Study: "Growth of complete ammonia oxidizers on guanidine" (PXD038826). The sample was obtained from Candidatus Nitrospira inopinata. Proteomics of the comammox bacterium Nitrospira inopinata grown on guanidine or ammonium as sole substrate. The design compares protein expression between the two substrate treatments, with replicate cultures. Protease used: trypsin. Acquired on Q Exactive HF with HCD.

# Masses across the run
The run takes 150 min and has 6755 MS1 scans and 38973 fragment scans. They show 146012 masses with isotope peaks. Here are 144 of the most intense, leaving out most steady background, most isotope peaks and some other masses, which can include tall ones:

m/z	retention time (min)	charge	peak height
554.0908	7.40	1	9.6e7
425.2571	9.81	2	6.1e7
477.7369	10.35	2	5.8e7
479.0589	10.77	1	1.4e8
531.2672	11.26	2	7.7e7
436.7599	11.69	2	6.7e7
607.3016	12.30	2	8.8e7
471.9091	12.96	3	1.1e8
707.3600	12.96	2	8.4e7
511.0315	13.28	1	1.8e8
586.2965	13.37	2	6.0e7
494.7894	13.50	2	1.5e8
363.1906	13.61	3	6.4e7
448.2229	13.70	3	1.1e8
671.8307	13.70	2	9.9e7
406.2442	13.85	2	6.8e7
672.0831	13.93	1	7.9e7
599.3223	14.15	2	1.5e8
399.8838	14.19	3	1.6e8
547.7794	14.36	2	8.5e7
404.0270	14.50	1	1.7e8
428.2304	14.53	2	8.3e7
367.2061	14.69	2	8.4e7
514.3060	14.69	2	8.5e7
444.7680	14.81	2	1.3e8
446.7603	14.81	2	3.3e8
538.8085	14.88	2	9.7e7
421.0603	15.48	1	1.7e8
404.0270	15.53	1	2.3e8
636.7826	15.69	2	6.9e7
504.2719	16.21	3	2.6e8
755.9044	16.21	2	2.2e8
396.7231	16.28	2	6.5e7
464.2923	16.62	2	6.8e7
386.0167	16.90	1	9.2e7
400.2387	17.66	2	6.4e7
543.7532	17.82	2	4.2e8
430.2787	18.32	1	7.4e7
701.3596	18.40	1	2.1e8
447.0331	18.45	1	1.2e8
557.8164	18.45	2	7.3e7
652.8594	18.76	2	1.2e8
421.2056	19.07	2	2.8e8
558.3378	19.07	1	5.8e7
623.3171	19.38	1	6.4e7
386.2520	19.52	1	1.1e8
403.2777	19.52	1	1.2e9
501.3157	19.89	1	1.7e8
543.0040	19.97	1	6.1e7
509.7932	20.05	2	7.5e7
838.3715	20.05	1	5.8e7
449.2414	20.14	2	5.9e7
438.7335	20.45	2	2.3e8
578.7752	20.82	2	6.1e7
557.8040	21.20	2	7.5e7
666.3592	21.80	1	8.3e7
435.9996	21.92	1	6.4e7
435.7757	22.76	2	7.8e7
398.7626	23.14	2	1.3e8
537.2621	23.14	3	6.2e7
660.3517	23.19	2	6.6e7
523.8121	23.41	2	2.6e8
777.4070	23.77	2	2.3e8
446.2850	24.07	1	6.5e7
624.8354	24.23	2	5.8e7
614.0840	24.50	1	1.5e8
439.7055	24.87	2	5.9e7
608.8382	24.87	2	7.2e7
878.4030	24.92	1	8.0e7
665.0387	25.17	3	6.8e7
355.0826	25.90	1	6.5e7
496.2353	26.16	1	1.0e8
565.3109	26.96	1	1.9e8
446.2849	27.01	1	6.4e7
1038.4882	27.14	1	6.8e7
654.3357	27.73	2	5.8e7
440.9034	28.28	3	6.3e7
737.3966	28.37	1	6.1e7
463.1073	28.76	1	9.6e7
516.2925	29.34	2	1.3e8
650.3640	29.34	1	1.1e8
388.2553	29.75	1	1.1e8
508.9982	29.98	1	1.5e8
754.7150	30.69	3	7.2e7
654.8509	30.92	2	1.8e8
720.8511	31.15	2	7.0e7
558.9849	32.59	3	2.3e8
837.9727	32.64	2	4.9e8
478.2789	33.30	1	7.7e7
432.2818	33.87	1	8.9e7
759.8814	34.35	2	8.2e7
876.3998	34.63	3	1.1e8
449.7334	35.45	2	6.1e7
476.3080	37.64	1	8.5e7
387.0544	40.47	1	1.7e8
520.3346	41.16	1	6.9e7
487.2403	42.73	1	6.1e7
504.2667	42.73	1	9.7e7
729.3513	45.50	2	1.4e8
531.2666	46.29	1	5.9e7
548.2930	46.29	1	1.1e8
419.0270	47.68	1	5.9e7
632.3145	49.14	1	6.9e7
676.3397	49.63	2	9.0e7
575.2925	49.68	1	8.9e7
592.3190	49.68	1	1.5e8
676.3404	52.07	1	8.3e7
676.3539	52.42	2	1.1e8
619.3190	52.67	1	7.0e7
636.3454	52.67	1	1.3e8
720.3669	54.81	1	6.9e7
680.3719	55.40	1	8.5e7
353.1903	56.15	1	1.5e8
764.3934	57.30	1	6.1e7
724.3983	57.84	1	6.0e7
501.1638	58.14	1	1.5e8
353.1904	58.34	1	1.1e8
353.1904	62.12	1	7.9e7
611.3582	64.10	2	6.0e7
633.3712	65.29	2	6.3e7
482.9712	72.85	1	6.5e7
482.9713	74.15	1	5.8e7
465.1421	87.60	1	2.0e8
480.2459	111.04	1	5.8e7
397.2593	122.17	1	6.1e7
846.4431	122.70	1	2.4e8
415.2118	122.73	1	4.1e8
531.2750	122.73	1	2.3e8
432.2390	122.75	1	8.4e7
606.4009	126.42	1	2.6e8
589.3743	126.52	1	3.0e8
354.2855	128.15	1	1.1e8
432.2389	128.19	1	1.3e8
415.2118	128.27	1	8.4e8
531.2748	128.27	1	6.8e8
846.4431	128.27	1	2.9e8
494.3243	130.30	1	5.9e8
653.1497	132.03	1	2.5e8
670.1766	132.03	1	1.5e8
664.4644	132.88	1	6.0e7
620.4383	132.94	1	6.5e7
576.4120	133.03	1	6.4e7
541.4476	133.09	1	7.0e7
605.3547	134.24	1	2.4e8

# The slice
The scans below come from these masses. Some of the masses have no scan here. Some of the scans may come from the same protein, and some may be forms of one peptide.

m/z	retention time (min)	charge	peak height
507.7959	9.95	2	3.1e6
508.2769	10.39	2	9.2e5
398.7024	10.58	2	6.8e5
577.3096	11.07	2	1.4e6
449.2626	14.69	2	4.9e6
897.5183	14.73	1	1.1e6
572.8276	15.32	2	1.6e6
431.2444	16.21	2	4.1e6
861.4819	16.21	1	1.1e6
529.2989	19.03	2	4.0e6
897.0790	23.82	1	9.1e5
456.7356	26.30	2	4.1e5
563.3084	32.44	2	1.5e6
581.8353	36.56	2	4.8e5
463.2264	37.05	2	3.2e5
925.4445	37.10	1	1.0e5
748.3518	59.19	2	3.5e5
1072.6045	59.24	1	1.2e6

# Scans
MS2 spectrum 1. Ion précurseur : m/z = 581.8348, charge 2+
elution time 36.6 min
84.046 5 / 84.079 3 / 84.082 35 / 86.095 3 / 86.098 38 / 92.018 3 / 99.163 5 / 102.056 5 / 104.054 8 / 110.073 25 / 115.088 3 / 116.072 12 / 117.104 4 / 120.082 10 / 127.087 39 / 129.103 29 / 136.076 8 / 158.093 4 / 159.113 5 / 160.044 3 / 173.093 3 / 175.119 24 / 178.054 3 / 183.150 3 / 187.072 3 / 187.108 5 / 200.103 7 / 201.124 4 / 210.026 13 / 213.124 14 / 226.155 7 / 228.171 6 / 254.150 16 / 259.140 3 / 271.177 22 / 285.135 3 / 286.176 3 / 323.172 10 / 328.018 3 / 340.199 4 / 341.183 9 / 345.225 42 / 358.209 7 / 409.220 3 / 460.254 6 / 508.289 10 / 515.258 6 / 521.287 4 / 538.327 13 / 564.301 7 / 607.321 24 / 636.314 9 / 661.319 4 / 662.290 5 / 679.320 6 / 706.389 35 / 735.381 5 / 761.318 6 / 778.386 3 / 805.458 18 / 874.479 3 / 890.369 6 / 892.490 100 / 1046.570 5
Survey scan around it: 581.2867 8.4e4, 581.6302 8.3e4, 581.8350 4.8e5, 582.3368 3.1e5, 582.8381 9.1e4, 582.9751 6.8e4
Fragment assignments: 175.119 [y1 +R], 345.225 [y3 +GL], 460.254 [y4 +D], 607.321 [y5 +F], 706.389 [y6 +V], 805.458 [y7 +V], 892.490 [y8 +S], 271.177 [b2 +VK(carb)], 358.209 [b3 +S], 158.093 [y1-NH3], 874.479 [y8-H2O], 1046.570 [y9-NH3], 254.150 [b2-NH3], 340.199 [b3-H2O], 341.183 [b3-NH3], 159.113 [SV-CO internal], 187.108 [SV internal], 259.140 [K(carb)S internal], 286.176 [SVV internal], 86.098 [L/I immonium], 120.082 [F immonium]
Candidates:
* VK(carb)SVVFDGLR, probability 0.85
Protein: Outer membrane protein assembly factor BamA (NITINOP_3137, A0A0S4KXM9, Candidatus Nitrospira)

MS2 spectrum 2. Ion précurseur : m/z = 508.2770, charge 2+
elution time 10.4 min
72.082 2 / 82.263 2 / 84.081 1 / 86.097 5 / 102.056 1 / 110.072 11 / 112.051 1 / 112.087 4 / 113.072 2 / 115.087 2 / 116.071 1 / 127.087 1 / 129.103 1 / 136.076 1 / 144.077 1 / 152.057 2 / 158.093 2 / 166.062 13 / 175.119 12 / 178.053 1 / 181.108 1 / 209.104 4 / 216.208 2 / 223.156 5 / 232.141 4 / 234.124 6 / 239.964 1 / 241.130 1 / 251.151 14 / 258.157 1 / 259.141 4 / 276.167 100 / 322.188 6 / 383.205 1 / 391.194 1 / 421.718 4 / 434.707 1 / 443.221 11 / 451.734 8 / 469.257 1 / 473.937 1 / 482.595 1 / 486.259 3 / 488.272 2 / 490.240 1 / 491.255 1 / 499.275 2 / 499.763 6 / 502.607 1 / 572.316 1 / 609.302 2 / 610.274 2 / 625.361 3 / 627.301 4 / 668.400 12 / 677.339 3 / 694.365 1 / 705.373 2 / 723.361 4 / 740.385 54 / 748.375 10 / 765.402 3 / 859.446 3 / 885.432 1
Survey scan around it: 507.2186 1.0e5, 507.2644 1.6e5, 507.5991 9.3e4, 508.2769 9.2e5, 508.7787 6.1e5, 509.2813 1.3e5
Fragment assignments: 175.119 [y1 +R], 276.167 [y2 +T], 391.194 [y3 +D], 694.365 [y5 +FR], 765.402 [y6 +A], 383.205 [y6^2], 451.734 [y7^2 +H], 251.151 [b2 +IH], 322.188 [b3 +A], 469.257 [b4 +F], 625.361 [b5 +R], 740.385 [b6 +D], 158.093 [y1-NH3], 258.157 [y2-H2O], 259.141 [y2-NH3], 677.339 [y5-NH3], 748.375 [y6-NH3], 885.432 [y7-NH3], 443.221 [y7-NH3^2], 723.361 [b6-NH3], 223.156 [a2], 499.275 [parent-H2O^2], 499.763 [parent-NH3^2], 181.108 [HA-CO internal], 209.104 [HA internal], 490.240 [AFRD internal], 86.097 [L/I immonium], 110.072 [H immonium], 112.087 [R-NH3 immonium]
Candidates:
* IHAFRDTR, probability 0.99
Protein: Outer membrane protein assembly factor BamA (NITINOP_3137, A0A0S4KXM9, Candidatus Nitrospira)

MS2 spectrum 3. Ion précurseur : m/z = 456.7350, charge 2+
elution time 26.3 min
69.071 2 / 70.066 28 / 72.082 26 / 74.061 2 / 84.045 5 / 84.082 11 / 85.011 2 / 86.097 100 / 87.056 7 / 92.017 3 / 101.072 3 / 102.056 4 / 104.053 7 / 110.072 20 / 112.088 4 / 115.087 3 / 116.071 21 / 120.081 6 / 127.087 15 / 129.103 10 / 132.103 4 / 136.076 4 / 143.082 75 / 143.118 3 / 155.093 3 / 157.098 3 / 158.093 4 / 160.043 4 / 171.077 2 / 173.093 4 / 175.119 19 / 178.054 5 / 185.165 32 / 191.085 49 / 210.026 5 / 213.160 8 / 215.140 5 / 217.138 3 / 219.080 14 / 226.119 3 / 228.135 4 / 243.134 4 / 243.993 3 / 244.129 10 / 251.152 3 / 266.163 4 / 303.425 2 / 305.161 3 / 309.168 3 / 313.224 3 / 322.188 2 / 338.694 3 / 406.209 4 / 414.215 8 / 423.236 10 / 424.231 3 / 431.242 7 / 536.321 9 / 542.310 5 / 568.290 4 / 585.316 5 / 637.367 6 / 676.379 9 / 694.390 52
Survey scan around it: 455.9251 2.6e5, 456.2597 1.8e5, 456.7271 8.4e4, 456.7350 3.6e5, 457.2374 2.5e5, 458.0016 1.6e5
Fragment assignments: 175.119 [y1 +R], 322.188 [y2 +F], 423.236 [y3 +T], 536.321 [y4 +I], 637.367 [y5 +T], 694.390 [y6 +G], 219.080 [b2 +SM], 158.093 [y1-NH3], 305.161 [y2-NH3], 406.209 [y3-NH3], 676.379 [y6-H2O], 338.694 [y6-H2O^2], 191.085 [a2], 215.140 [TI internal], 74.061 [T immonium], 86.097 [L/I immonium], 104.053 [M immonium], 112.088 [R-NH3 immonium], 120.081 [F immonium]
Candidates:
* SMGTITFR, probability 0.99
Protein: Outer membrane protein assembly factor BamA (NITINOP_3137, A0A0S4KXM9, Candidatus Nitrospira)

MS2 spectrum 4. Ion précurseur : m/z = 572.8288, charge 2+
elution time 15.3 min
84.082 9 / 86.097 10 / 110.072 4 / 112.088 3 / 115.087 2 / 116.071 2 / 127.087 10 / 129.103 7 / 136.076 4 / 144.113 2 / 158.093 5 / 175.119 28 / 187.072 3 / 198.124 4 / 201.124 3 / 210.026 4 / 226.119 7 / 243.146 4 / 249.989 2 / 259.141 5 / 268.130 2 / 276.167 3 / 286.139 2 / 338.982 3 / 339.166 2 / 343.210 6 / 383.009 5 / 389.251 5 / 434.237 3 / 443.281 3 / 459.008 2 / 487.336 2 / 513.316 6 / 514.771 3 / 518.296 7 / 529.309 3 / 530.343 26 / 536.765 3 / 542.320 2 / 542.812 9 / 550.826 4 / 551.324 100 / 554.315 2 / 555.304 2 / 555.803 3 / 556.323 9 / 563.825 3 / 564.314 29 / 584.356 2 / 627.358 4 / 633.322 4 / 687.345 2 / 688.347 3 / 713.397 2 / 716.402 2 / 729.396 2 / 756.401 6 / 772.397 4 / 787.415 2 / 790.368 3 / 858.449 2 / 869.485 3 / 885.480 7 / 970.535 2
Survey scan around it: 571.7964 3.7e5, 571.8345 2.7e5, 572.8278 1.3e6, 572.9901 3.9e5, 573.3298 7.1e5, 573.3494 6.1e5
Fragment assignments: 175.119 [y1 +R], 276.167 [y2 +T], 389.251 [y3 +I], 518.296 [y4 +E], 633.322 [y5 +D], 243.146 [b2 +AK(carb)], 627.358 [b5 +LRD], 756.401 [b6 +E], 869.485 [b7 +I], 970.535 [b8 +T], 158.093 [y1-NH3], 259.141 [y2-NH3], 772.397 [y6-NH3], 885.480 [y7-NH3], 226.119 [b2-NH3], 563.825 [parent-H2O^2], 564.314 [parent-NH3^2], 556.323 [K(carb)LRD internal], 86.097 [L/I immonium], 112.088 [R-NH3 immonium]
Candidates:
* AK(carb)LRDEITR, probability 0.70
* (carb)-AKLRDEITR, probability 0.20
The site of the modification is ambiguous.
Protein: Outer membrane protein assembly factor BamA (NITINOP_3137, A0A0S4KXM9, Candidatus Nitrospira)

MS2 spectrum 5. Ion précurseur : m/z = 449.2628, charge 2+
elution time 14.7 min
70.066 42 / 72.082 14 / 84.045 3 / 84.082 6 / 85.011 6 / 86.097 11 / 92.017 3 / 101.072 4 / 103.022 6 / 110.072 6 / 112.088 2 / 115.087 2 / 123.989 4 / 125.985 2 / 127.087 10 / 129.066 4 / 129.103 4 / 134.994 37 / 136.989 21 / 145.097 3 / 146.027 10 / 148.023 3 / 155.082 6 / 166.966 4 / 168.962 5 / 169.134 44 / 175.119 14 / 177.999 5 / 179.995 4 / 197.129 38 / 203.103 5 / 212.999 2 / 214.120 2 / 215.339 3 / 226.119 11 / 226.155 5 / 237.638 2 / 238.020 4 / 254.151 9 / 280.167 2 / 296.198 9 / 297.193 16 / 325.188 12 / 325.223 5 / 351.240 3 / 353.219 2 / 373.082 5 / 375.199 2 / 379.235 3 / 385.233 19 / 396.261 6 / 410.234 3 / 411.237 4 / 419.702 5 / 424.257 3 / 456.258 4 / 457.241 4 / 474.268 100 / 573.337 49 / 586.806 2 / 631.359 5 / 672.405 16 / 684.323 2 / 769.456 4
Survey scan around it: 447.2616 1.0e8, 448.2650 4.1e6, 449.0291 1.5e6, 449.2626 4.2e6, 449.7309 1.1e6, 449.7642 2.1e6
Fragment assignments: 175.119 [y1 +R], 474.268 [y4 +PTT], 237.638 [y4^2], 573.337 [y5 +V], 672.405 [y6 +V], 769.456 [y7 +P], 385.233 [y7^2], 129.066 [b2 +AG], 226.119 [b3 +P], 325.188 [b4 +V], 424.257 [b5 +V], 456.258 [y4-H2O], 457.241 [y4-NH3], 101.072 [a2], 297.193 [a4], 396.261 [a5], 127.087 [GP-CO internal], 155.082 [GP internal], 169.134 [PV-CO internal], 197.129 [PV internal], 203.103 [TT internal], 254.151 [GPV internal], 296.198 [PVV internal], 353.219 [GPVV internal], 70.066 [P immonium], 72.082 [V immonium], 112.088 [R-NH3 immonium]
Candidates:
* AGPVVPTTR, probability 0.99
Protein: Outer membrane protein assembly factor BamA (NITINOP_3137, A0A0S4KXM9, Candidatus Nitrospira)

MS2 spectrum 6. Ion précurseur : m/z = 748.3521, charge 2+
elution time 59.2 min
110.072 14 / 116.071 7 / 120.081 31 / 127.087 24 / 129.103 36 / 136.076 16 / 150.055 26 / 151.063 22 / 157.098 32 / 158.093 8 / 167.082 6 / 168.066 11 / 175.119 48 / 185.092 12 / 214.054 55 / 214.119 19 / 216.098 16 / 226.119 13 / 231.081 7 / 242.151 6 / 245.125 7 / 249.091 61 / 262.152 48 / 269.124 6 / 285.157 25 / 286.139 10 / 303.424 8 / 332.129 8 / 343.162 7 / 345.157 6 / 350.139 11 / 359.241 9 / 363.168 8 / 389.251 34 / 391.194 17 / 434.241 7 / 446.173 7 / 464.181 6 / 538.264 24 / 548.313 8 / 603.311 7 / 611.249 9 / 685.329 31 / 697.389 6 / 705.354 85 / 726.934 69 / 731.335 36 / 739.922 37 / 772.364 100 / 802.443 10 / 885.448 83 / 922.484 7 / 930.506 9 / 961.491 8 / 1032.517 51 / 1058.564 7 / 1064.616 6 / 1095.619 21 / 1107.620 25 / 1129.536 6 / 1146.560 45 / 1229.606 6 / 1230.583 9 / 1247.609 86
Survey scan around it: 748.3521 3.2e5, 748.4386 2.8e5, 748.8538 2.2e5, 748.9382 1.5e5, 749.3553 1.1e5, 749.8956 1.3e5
Fragment assignments: 175.119 [y1 +R], 262.152 [y2 +S], 391.194 [y3 +E], 538.264 [y4 +F], 685.329 [y5 +F], 772.364 [y6 +S], 885.448 [y7 +L], 1032.517 [y8 +F], 1146.560 [y9 +N], 1247.609 [y10 +T], 249.091 [b2 +TM(ox)], 350.139 [b3 +T], 464.181 [b4 +N], 611.249 [b5 +F], 158.093 [y1-NH3], 245.125 [y2-NH3], 1129.536 [y9-NH3], 1229.606 [y10-H2O], 1230.583 [y10-NH3], 185.092 [b2-CH4SO], 231.081 [b2-H2O], 286.139 [b3-CH4SO], 332.129 [b3-H2O], 446.173 [b4-H2O], 216.098 [TN internal], 345.157 [TNF-H2O internal], 363.168 [TNF internal], 120.081 [F immonium]
Candidates:
* TM(ox)TNFLSFFESR, probability 0.99
Protein: Outer membrane protein assembly factor BamA (NITINOP_3137, A0A0S4KXM9, Candidatus Nitrospira)

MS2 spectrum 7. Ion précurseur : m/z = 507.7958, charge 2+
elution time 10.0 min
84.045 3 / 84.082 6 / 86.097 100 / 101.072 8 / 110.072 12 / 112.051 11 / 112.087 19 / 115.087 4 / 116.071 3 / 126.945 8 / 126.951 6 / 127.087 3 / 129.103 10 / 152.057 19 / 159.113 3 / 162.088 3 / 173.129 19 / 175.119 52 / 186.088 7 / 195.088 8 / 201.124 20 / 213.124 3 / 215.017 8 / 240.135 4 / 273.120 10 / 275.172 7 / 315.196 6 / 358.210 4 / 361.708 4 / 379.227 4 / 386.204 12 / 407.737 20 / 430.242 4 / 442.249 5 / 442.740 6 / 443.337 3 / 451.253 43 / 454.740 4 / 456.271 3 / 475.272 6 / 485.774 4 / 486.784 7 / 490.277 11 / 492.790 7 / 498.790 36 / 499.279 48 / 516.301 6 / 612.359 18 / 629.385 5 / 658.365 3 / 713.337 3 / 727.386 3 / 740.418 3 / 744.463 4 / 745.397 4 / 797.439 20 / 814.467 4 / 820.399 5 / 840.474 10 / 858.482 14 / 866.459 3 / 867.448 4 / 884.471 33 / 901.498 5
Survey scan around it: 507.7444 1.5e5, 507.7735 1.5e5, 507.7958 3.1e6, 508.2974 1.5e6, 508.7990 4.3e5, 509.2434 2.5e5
Fragment assignments: 175.119 [y1 +R], 516.301 [y4 +GQR], 629.385 [y5 +L], 315.196 [y5^2], 379.227 [y6^2 +Q], 814.467 [y7 +G], 407.737 [y7^2], 901.498 [y8 +S], 451.253 [y8^2], 201.124 [b2 +IS], 386.204 [b4 +GQ], 840.474 [b8], 442.249 [y3-NH3], 612.359 [y5-NH3], 740.418 [y6-NH3], 797.439 [y7-NH3], 884.471 [y8-NH3], 442.740 [y8-NH3^2], 240.135 [b3-H2O], 173.129 [a2], 358.210 [a4], 498.790 [parent-H2O^2], 186.088 [GQ internal], 273.120 [SGQ internal], 84.045 [Q-NH3 immonium], 86.097 [L/I immonium], 101.072 [Q immonium], 112.087 [R-NH3 immonium]
Candidates:
* ISGQLGQRR, probability 0.99
Protein: Outer membrane protein assembly factor BamA (NITINOP_3137, A0A0S4KXM9, Candidatus Nitrospira)

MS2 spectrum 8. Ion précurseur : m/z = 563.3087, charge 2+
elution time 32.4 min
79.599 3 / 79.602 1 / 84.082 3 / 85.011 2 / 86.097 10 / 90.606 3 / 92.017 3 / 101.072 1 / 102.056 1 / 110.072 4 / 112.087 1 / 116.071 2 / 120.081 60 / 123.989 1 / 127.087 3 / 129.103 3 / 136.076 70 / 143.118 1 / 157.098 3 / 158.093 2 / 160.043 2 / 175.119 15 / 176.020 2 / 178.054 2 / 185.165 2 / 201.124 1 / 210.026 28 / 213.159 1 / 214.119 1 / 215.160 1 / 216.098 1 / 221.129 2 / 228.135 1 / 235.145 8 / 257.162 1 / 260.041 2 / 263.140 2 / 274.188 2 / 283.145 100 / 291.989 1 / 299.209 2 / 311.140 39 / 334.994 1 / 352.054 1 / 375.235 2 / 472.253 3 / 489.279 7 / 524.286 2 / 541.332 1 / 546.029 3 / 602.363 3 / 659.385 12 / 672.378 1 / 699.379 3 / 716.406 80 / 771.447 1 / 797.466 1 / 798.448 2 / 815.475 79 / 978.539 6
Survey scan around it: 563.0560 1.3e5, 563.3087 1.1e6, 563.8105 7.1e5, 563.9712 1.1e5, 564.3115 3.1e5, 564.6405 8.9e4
Fragment assignments: 175.119 [y1 +R], 274.188 [y2 +V], 375.235 [y3 +T], 489.279 [y4 +N], 602.363 [y5 +I], 659.385 [y6 +G], 716.406 [y7 +G], 815.475 [y8 +V], 978.539 [y9 +Y], 311.140 [b2 +FY], 158.093 [y1-NH3], 257.162 [y2-NH3], 472.253 [y4-NH3], 699.379 [y7-NH3], 797.466 [y8-H2O], 798.448 [y8-NH3], 283.145 [a2], 129.103 [VG-CO internal], 157.098 [VG internal], 201.124 [TV internal], 214.119 [VGG internal], 216.098 [NT internal], 228.135 [IN internal], 235.145 [YV-CO internal], 263.140 [YV internal], 86.097 [L/I immonium], 112.087 [R-NH3 immonium], 120.081 [F immonium], 136.076 [Y immonium]
Candidates:
* FYVGGINTVR, probability 0.99
Protein: Outer membrane protein assembly factor BamA (NITINOP_3137, A0A0S4KXM9, Candidatus Nitrospira)

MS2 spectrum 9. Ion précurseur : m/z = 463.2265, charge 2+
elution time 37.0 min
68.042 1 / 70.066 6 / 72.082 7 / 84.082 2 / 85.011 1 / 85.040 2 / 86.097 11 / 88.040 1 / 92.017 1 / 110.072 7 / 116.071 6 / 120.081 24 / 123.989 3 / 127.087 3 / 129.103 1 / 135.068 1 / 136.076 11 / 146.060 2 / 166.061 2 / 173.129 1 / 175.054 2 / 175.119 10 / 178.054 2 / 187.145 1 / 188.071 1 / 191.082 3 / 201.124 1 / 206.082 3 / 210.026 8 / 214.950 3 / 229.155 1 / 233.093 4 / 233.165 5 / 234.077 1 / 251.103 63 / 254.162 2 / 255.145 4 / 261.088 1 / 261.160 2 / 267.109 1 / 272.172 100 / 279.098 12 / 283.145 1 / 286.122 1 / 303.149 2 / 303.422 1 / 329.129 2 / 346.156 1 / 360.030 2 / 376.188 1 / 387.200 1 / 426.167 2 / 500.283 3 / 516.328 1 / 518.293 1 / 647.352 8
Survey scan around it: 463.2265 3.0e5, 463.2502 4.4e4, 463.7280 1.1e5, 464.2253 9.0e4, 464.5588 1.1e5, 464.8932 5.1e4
Fragment assignments: 175.119 [y1 +R], 272.172 [y2 +P], 387.200 [y3 +D], 500.283 [y4 +L], 647.352 [y5 +F], 279.098 [b2 +DY], 426.167 [b3 +F], 254.162 [y2-H2O], 255.145 [y2-NH3], 261.088 [b2-H2O], 88.040 [a1], 251.103 [a2], 233.165 [FL-CO internal], 261.160 [FL internal], 376.188 [FLD internal], 70.066 [P immonium], 86.097 [L/I immonium], 120.081 [F immonium], 136.076 [Y immonium]
Candidates:
* DYFLDPR, probability 0.95
Protein: Outer membrane protein assembly factor BamA (NITINOP_3137, A0A0S4KXM9, Candidatus Nitrospira)

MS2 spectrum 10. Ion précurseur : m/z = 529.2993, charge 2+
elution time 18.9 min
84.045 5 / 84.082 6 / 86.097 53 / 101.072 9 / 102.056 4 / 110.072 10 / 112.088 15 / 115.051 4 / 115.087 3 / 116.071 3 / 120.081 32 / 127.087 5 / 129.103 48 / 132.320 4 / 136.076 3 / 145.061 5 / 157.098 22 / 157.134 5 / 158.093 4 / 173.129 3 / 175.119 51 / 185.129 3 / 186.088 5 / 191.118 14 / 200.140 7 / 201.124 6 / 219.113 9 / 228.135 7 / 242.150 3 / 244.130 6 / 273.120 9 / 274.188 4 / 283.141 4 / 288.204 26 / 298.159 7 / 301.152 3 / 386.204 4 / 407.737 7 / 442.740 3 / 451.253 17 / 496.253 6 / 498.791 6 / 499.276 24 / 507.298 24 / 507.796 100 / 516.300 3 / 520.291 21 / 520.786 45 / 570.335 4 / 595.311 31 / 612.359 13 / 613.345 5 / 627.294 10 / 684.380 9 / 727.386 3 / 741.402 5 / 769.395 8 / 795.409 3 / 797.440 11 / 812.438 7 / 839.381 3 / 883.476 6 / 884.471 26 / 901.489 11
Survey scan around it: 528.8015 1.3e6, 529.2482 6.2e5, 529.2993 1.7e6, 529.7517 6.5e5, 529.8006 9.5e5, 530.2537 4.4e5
Relative to scan 7, this peptide measures about 43.01 Da heavier. Shared peaks include that scan's y1, y4, y7^2 and y8^2. Moved by the same mass: scan 7's b2 to 244.130, b8 to 883.476.
Fragment assignments: 175.119 [y1 +R], 516.300 [y4 +GQR], 407.737 [y7^2 +GQL], 451.253 [y8^2 +S], 157.098 [b1 +(carb)-I], 244.130 [b2 +S], 301.152 [b3 +G], 883.476 [b8], 158.093 [y1-NH3], 499.276 [y4-NH3], 612.359 [y5-NH3], 797.440 [y7-NH3], 884.471 [y8-NH3], 442.740 [y8-NH3^2], 283.141 [b3-H2O], 129.103 [a1], 520.291 [parent-H2O^2], 520.786 [parent-NH3^2], 145.061 [SG internal], 186.088 [GQ internal], 242.150 [QL internal], 273.120 [SGQ internal], 386.204 [SGQL internal], 84.045 [Q-NH3 immonium], 86.097 [L/I immonium], 101.072 [Q immonium], 112.088 [R-NH3 immonium]
Candidates:
* (carb)-ISGQLGQRR, probability 0.85
Protein: Outer membrane protein assembly factor BamA (NITINOP_3137, A0A0S4KXM9, Candidatus Nitrospira)

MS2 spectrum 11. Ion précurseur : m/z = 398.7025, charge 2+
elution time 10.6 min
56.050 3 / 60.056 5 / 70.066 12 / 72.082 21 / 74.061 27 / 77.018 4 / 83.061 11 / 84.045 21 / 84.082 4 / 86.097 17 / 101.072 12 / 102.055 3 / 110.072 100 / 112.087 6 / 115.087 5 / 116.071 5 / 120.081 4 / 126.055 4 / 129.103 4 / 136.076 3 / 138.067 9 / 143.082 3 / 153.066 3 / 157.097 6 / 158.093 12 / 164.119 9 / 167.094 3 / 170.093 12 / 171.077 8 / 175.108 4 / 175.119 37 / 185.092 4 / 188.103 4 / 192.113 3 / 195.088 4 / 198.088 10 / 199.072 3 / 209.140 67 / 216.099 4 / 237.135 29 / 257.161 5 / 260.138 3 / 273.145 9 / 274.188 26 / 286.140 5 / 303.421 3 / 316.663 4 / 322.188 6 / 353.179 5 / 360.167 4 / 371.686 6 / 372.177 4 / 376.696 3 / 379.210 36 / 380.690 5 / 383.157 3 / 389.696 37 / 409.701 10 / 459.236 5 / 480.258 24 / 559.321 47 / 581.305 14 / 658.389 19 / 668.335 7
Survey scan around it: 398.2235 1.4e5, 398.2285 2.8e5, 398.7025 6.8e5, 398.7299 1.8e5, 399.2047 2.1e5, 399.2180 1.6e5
Fragment assignments: 175.119 [y1 +R], 322.188 [y2 +F], 379.210 [y3 +G], 480.258 [y4 +T], 581.305 [y5 +T], 668.335 [y6 +S], 216.099 [b2 +QS], 158.093 [y1-NH3], 198.088 [b2-H2O], 199.072 [b2-NH3], 101.072 [a1], 188.103 [a2], 389.696 [parent-H2O^2], 74.061 [T immonium], 84.045 [Q-NH3 immonium], 112.087 [R-NH3 immonium], 120.081 [F immonium]
Candidates:
* QSTTGFR, probability 0.99
Protein: Outer membrane protein assembly factor BamA (NITINOP_3137, A0A0S4KXM9, Candidatus Nitrospira)

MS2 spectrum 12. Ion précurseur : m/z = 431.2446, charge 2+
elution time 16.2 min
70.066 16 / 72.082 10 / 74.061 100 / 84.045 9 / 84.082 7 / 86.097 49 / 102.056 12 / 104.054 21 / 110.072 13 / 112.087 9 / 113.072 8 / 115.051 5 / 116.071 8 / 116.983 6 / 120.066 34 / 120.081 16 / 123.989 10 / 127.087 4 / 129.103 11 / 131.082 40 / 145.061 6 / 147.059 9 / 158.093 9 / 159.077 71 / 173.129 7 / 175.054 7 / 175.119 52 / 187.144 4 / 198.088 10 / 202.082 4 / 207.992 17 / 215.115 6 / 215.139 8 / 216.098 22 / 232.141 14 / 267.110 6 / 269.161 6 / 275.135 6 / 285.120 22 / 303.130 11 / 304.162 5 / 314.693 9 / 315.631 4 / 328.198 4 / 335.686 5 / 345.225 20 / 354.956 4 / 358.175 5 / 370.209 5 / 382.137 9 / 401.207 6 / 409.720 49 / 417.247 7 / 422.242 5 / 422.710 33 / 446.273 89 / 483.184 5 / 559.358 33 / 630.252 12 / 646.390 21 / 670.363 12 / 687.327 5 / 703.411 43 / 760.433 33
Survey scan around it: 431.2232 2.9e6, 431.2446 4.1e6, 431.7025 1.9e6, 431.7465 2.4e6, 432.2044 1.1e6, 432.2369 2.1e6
Fragment assignments: 175.119 [y1 +R], 232.141 [y2 +G], 345.225 [y3 +L], 446.273 [y4 +T], 559.358 [y5 +I], 646.390 [y6 +S], 703.411 [y7 +G], 760.433 [y8 +G], 159.077 [b2 +TG], 216.098 [b3 +G], 303.130 [b4 +S], 158.093 [y1-NH3], 215.115 [y2-NH3], 328.198 [y3-NH3], 314.693 [y6-H2O^2], 198.088 [b3-H2O], 285.120 [b4-H2O], 74.061 [a1], 131.082 [a2], 275.135 [a4], 422.242 [parent-H2O^2], 115.051 [GG internal], 145.061 [GS internal], 187.144 [IT-CO internal], 202.082 [GGS internal], 215.139 [IT internal], 86.097 [L/I immonium], 112.087 [R-NH3 immonium]
Candidates:
* TGGSITLGR, probability 0.99
Protein: Outer membrane protein assembly factor BamA (NITINOP_3137, A0A0S4KXM9, Candidatus Nitrospira)

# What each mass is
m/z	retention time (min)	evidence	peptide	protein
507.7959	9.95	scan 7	ISGQLGQRR	Outer membrane protein assembly factor BamA (A0A0S4KXM9)
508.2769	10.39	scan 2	IHAFRDTR	Outer membrane protein assembly factor BamA (A0A0S4KXM9)
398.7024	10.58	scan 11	QSTTGFR	Outer membrane protein assembly factor BamA (A0A0S4KXM9)
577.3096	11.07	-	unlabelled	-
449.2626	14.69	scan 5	AGPVVPTTR	Outer membrane protein assembly factor BamA (A0A0S4KXM9)
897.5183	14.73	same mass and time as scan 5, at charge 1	AGPVVPTTR	Outer membrane protein assembly factor BamA (A0A0S4KXM9)
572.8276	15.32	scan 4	AK(carb)LRDEITR (site uncertain)	Outer membrane protein assembly factor BamA (A0A0S4KXM9)
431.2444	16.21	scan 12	TGGSITLGR	Outer membrane protein assembly factor BamA (A0A0S4KXM9)
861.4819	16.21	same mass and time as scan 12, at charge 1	TGGSITLGR	Outer membrane protein assembly factor BamA (A0A0S4KXM9)
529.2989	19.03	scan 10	(carb)-ISGQLGQRR	Outer membrane protein assembly factor BamA (A0A0S4KXM9)
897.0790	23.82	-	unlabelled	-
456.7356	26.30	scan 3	SMGTITFR	Outer membrane protein assembly factor BamA (A0A0S4KXM9)
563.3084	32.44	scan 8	FYVGGINTVR	Outer membrane protein assembly factor BamA (A0A0S4KXM9)
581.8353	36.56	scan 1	VK(carb)SVVFDGLR	Outer membrane protein assembly factor BamA (A0A0S4KXM9)
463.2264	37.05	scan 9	DYFLDPR	Outer membrane protein assembly factor BamA (A0A0S4KXM9)
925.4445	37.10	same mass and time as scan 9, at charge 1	DYFLDPR	Outer membrane protein assembly factor BamA (A0A0S4KXM9)
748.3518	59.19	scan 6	TM(ox)TNFLSFFESR	Outer membrane protein assembly factor BamA (A0A0S4KXM9)
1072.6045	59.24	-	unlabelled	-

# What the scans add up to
- Scans 1, 2, 3, 4, 5, 6, 7, 8, 9, 10, 11 and 12: 11 peptides of Outer membrane protein assembly factor BamA (NITINOP_3137, A0A0S4KXM9, Candidatus Nitrospira). These scans cover residues 189-198, 321-329, 478-494, 512-532, 572-593, 657-666 and 673-681 of its 772 residues.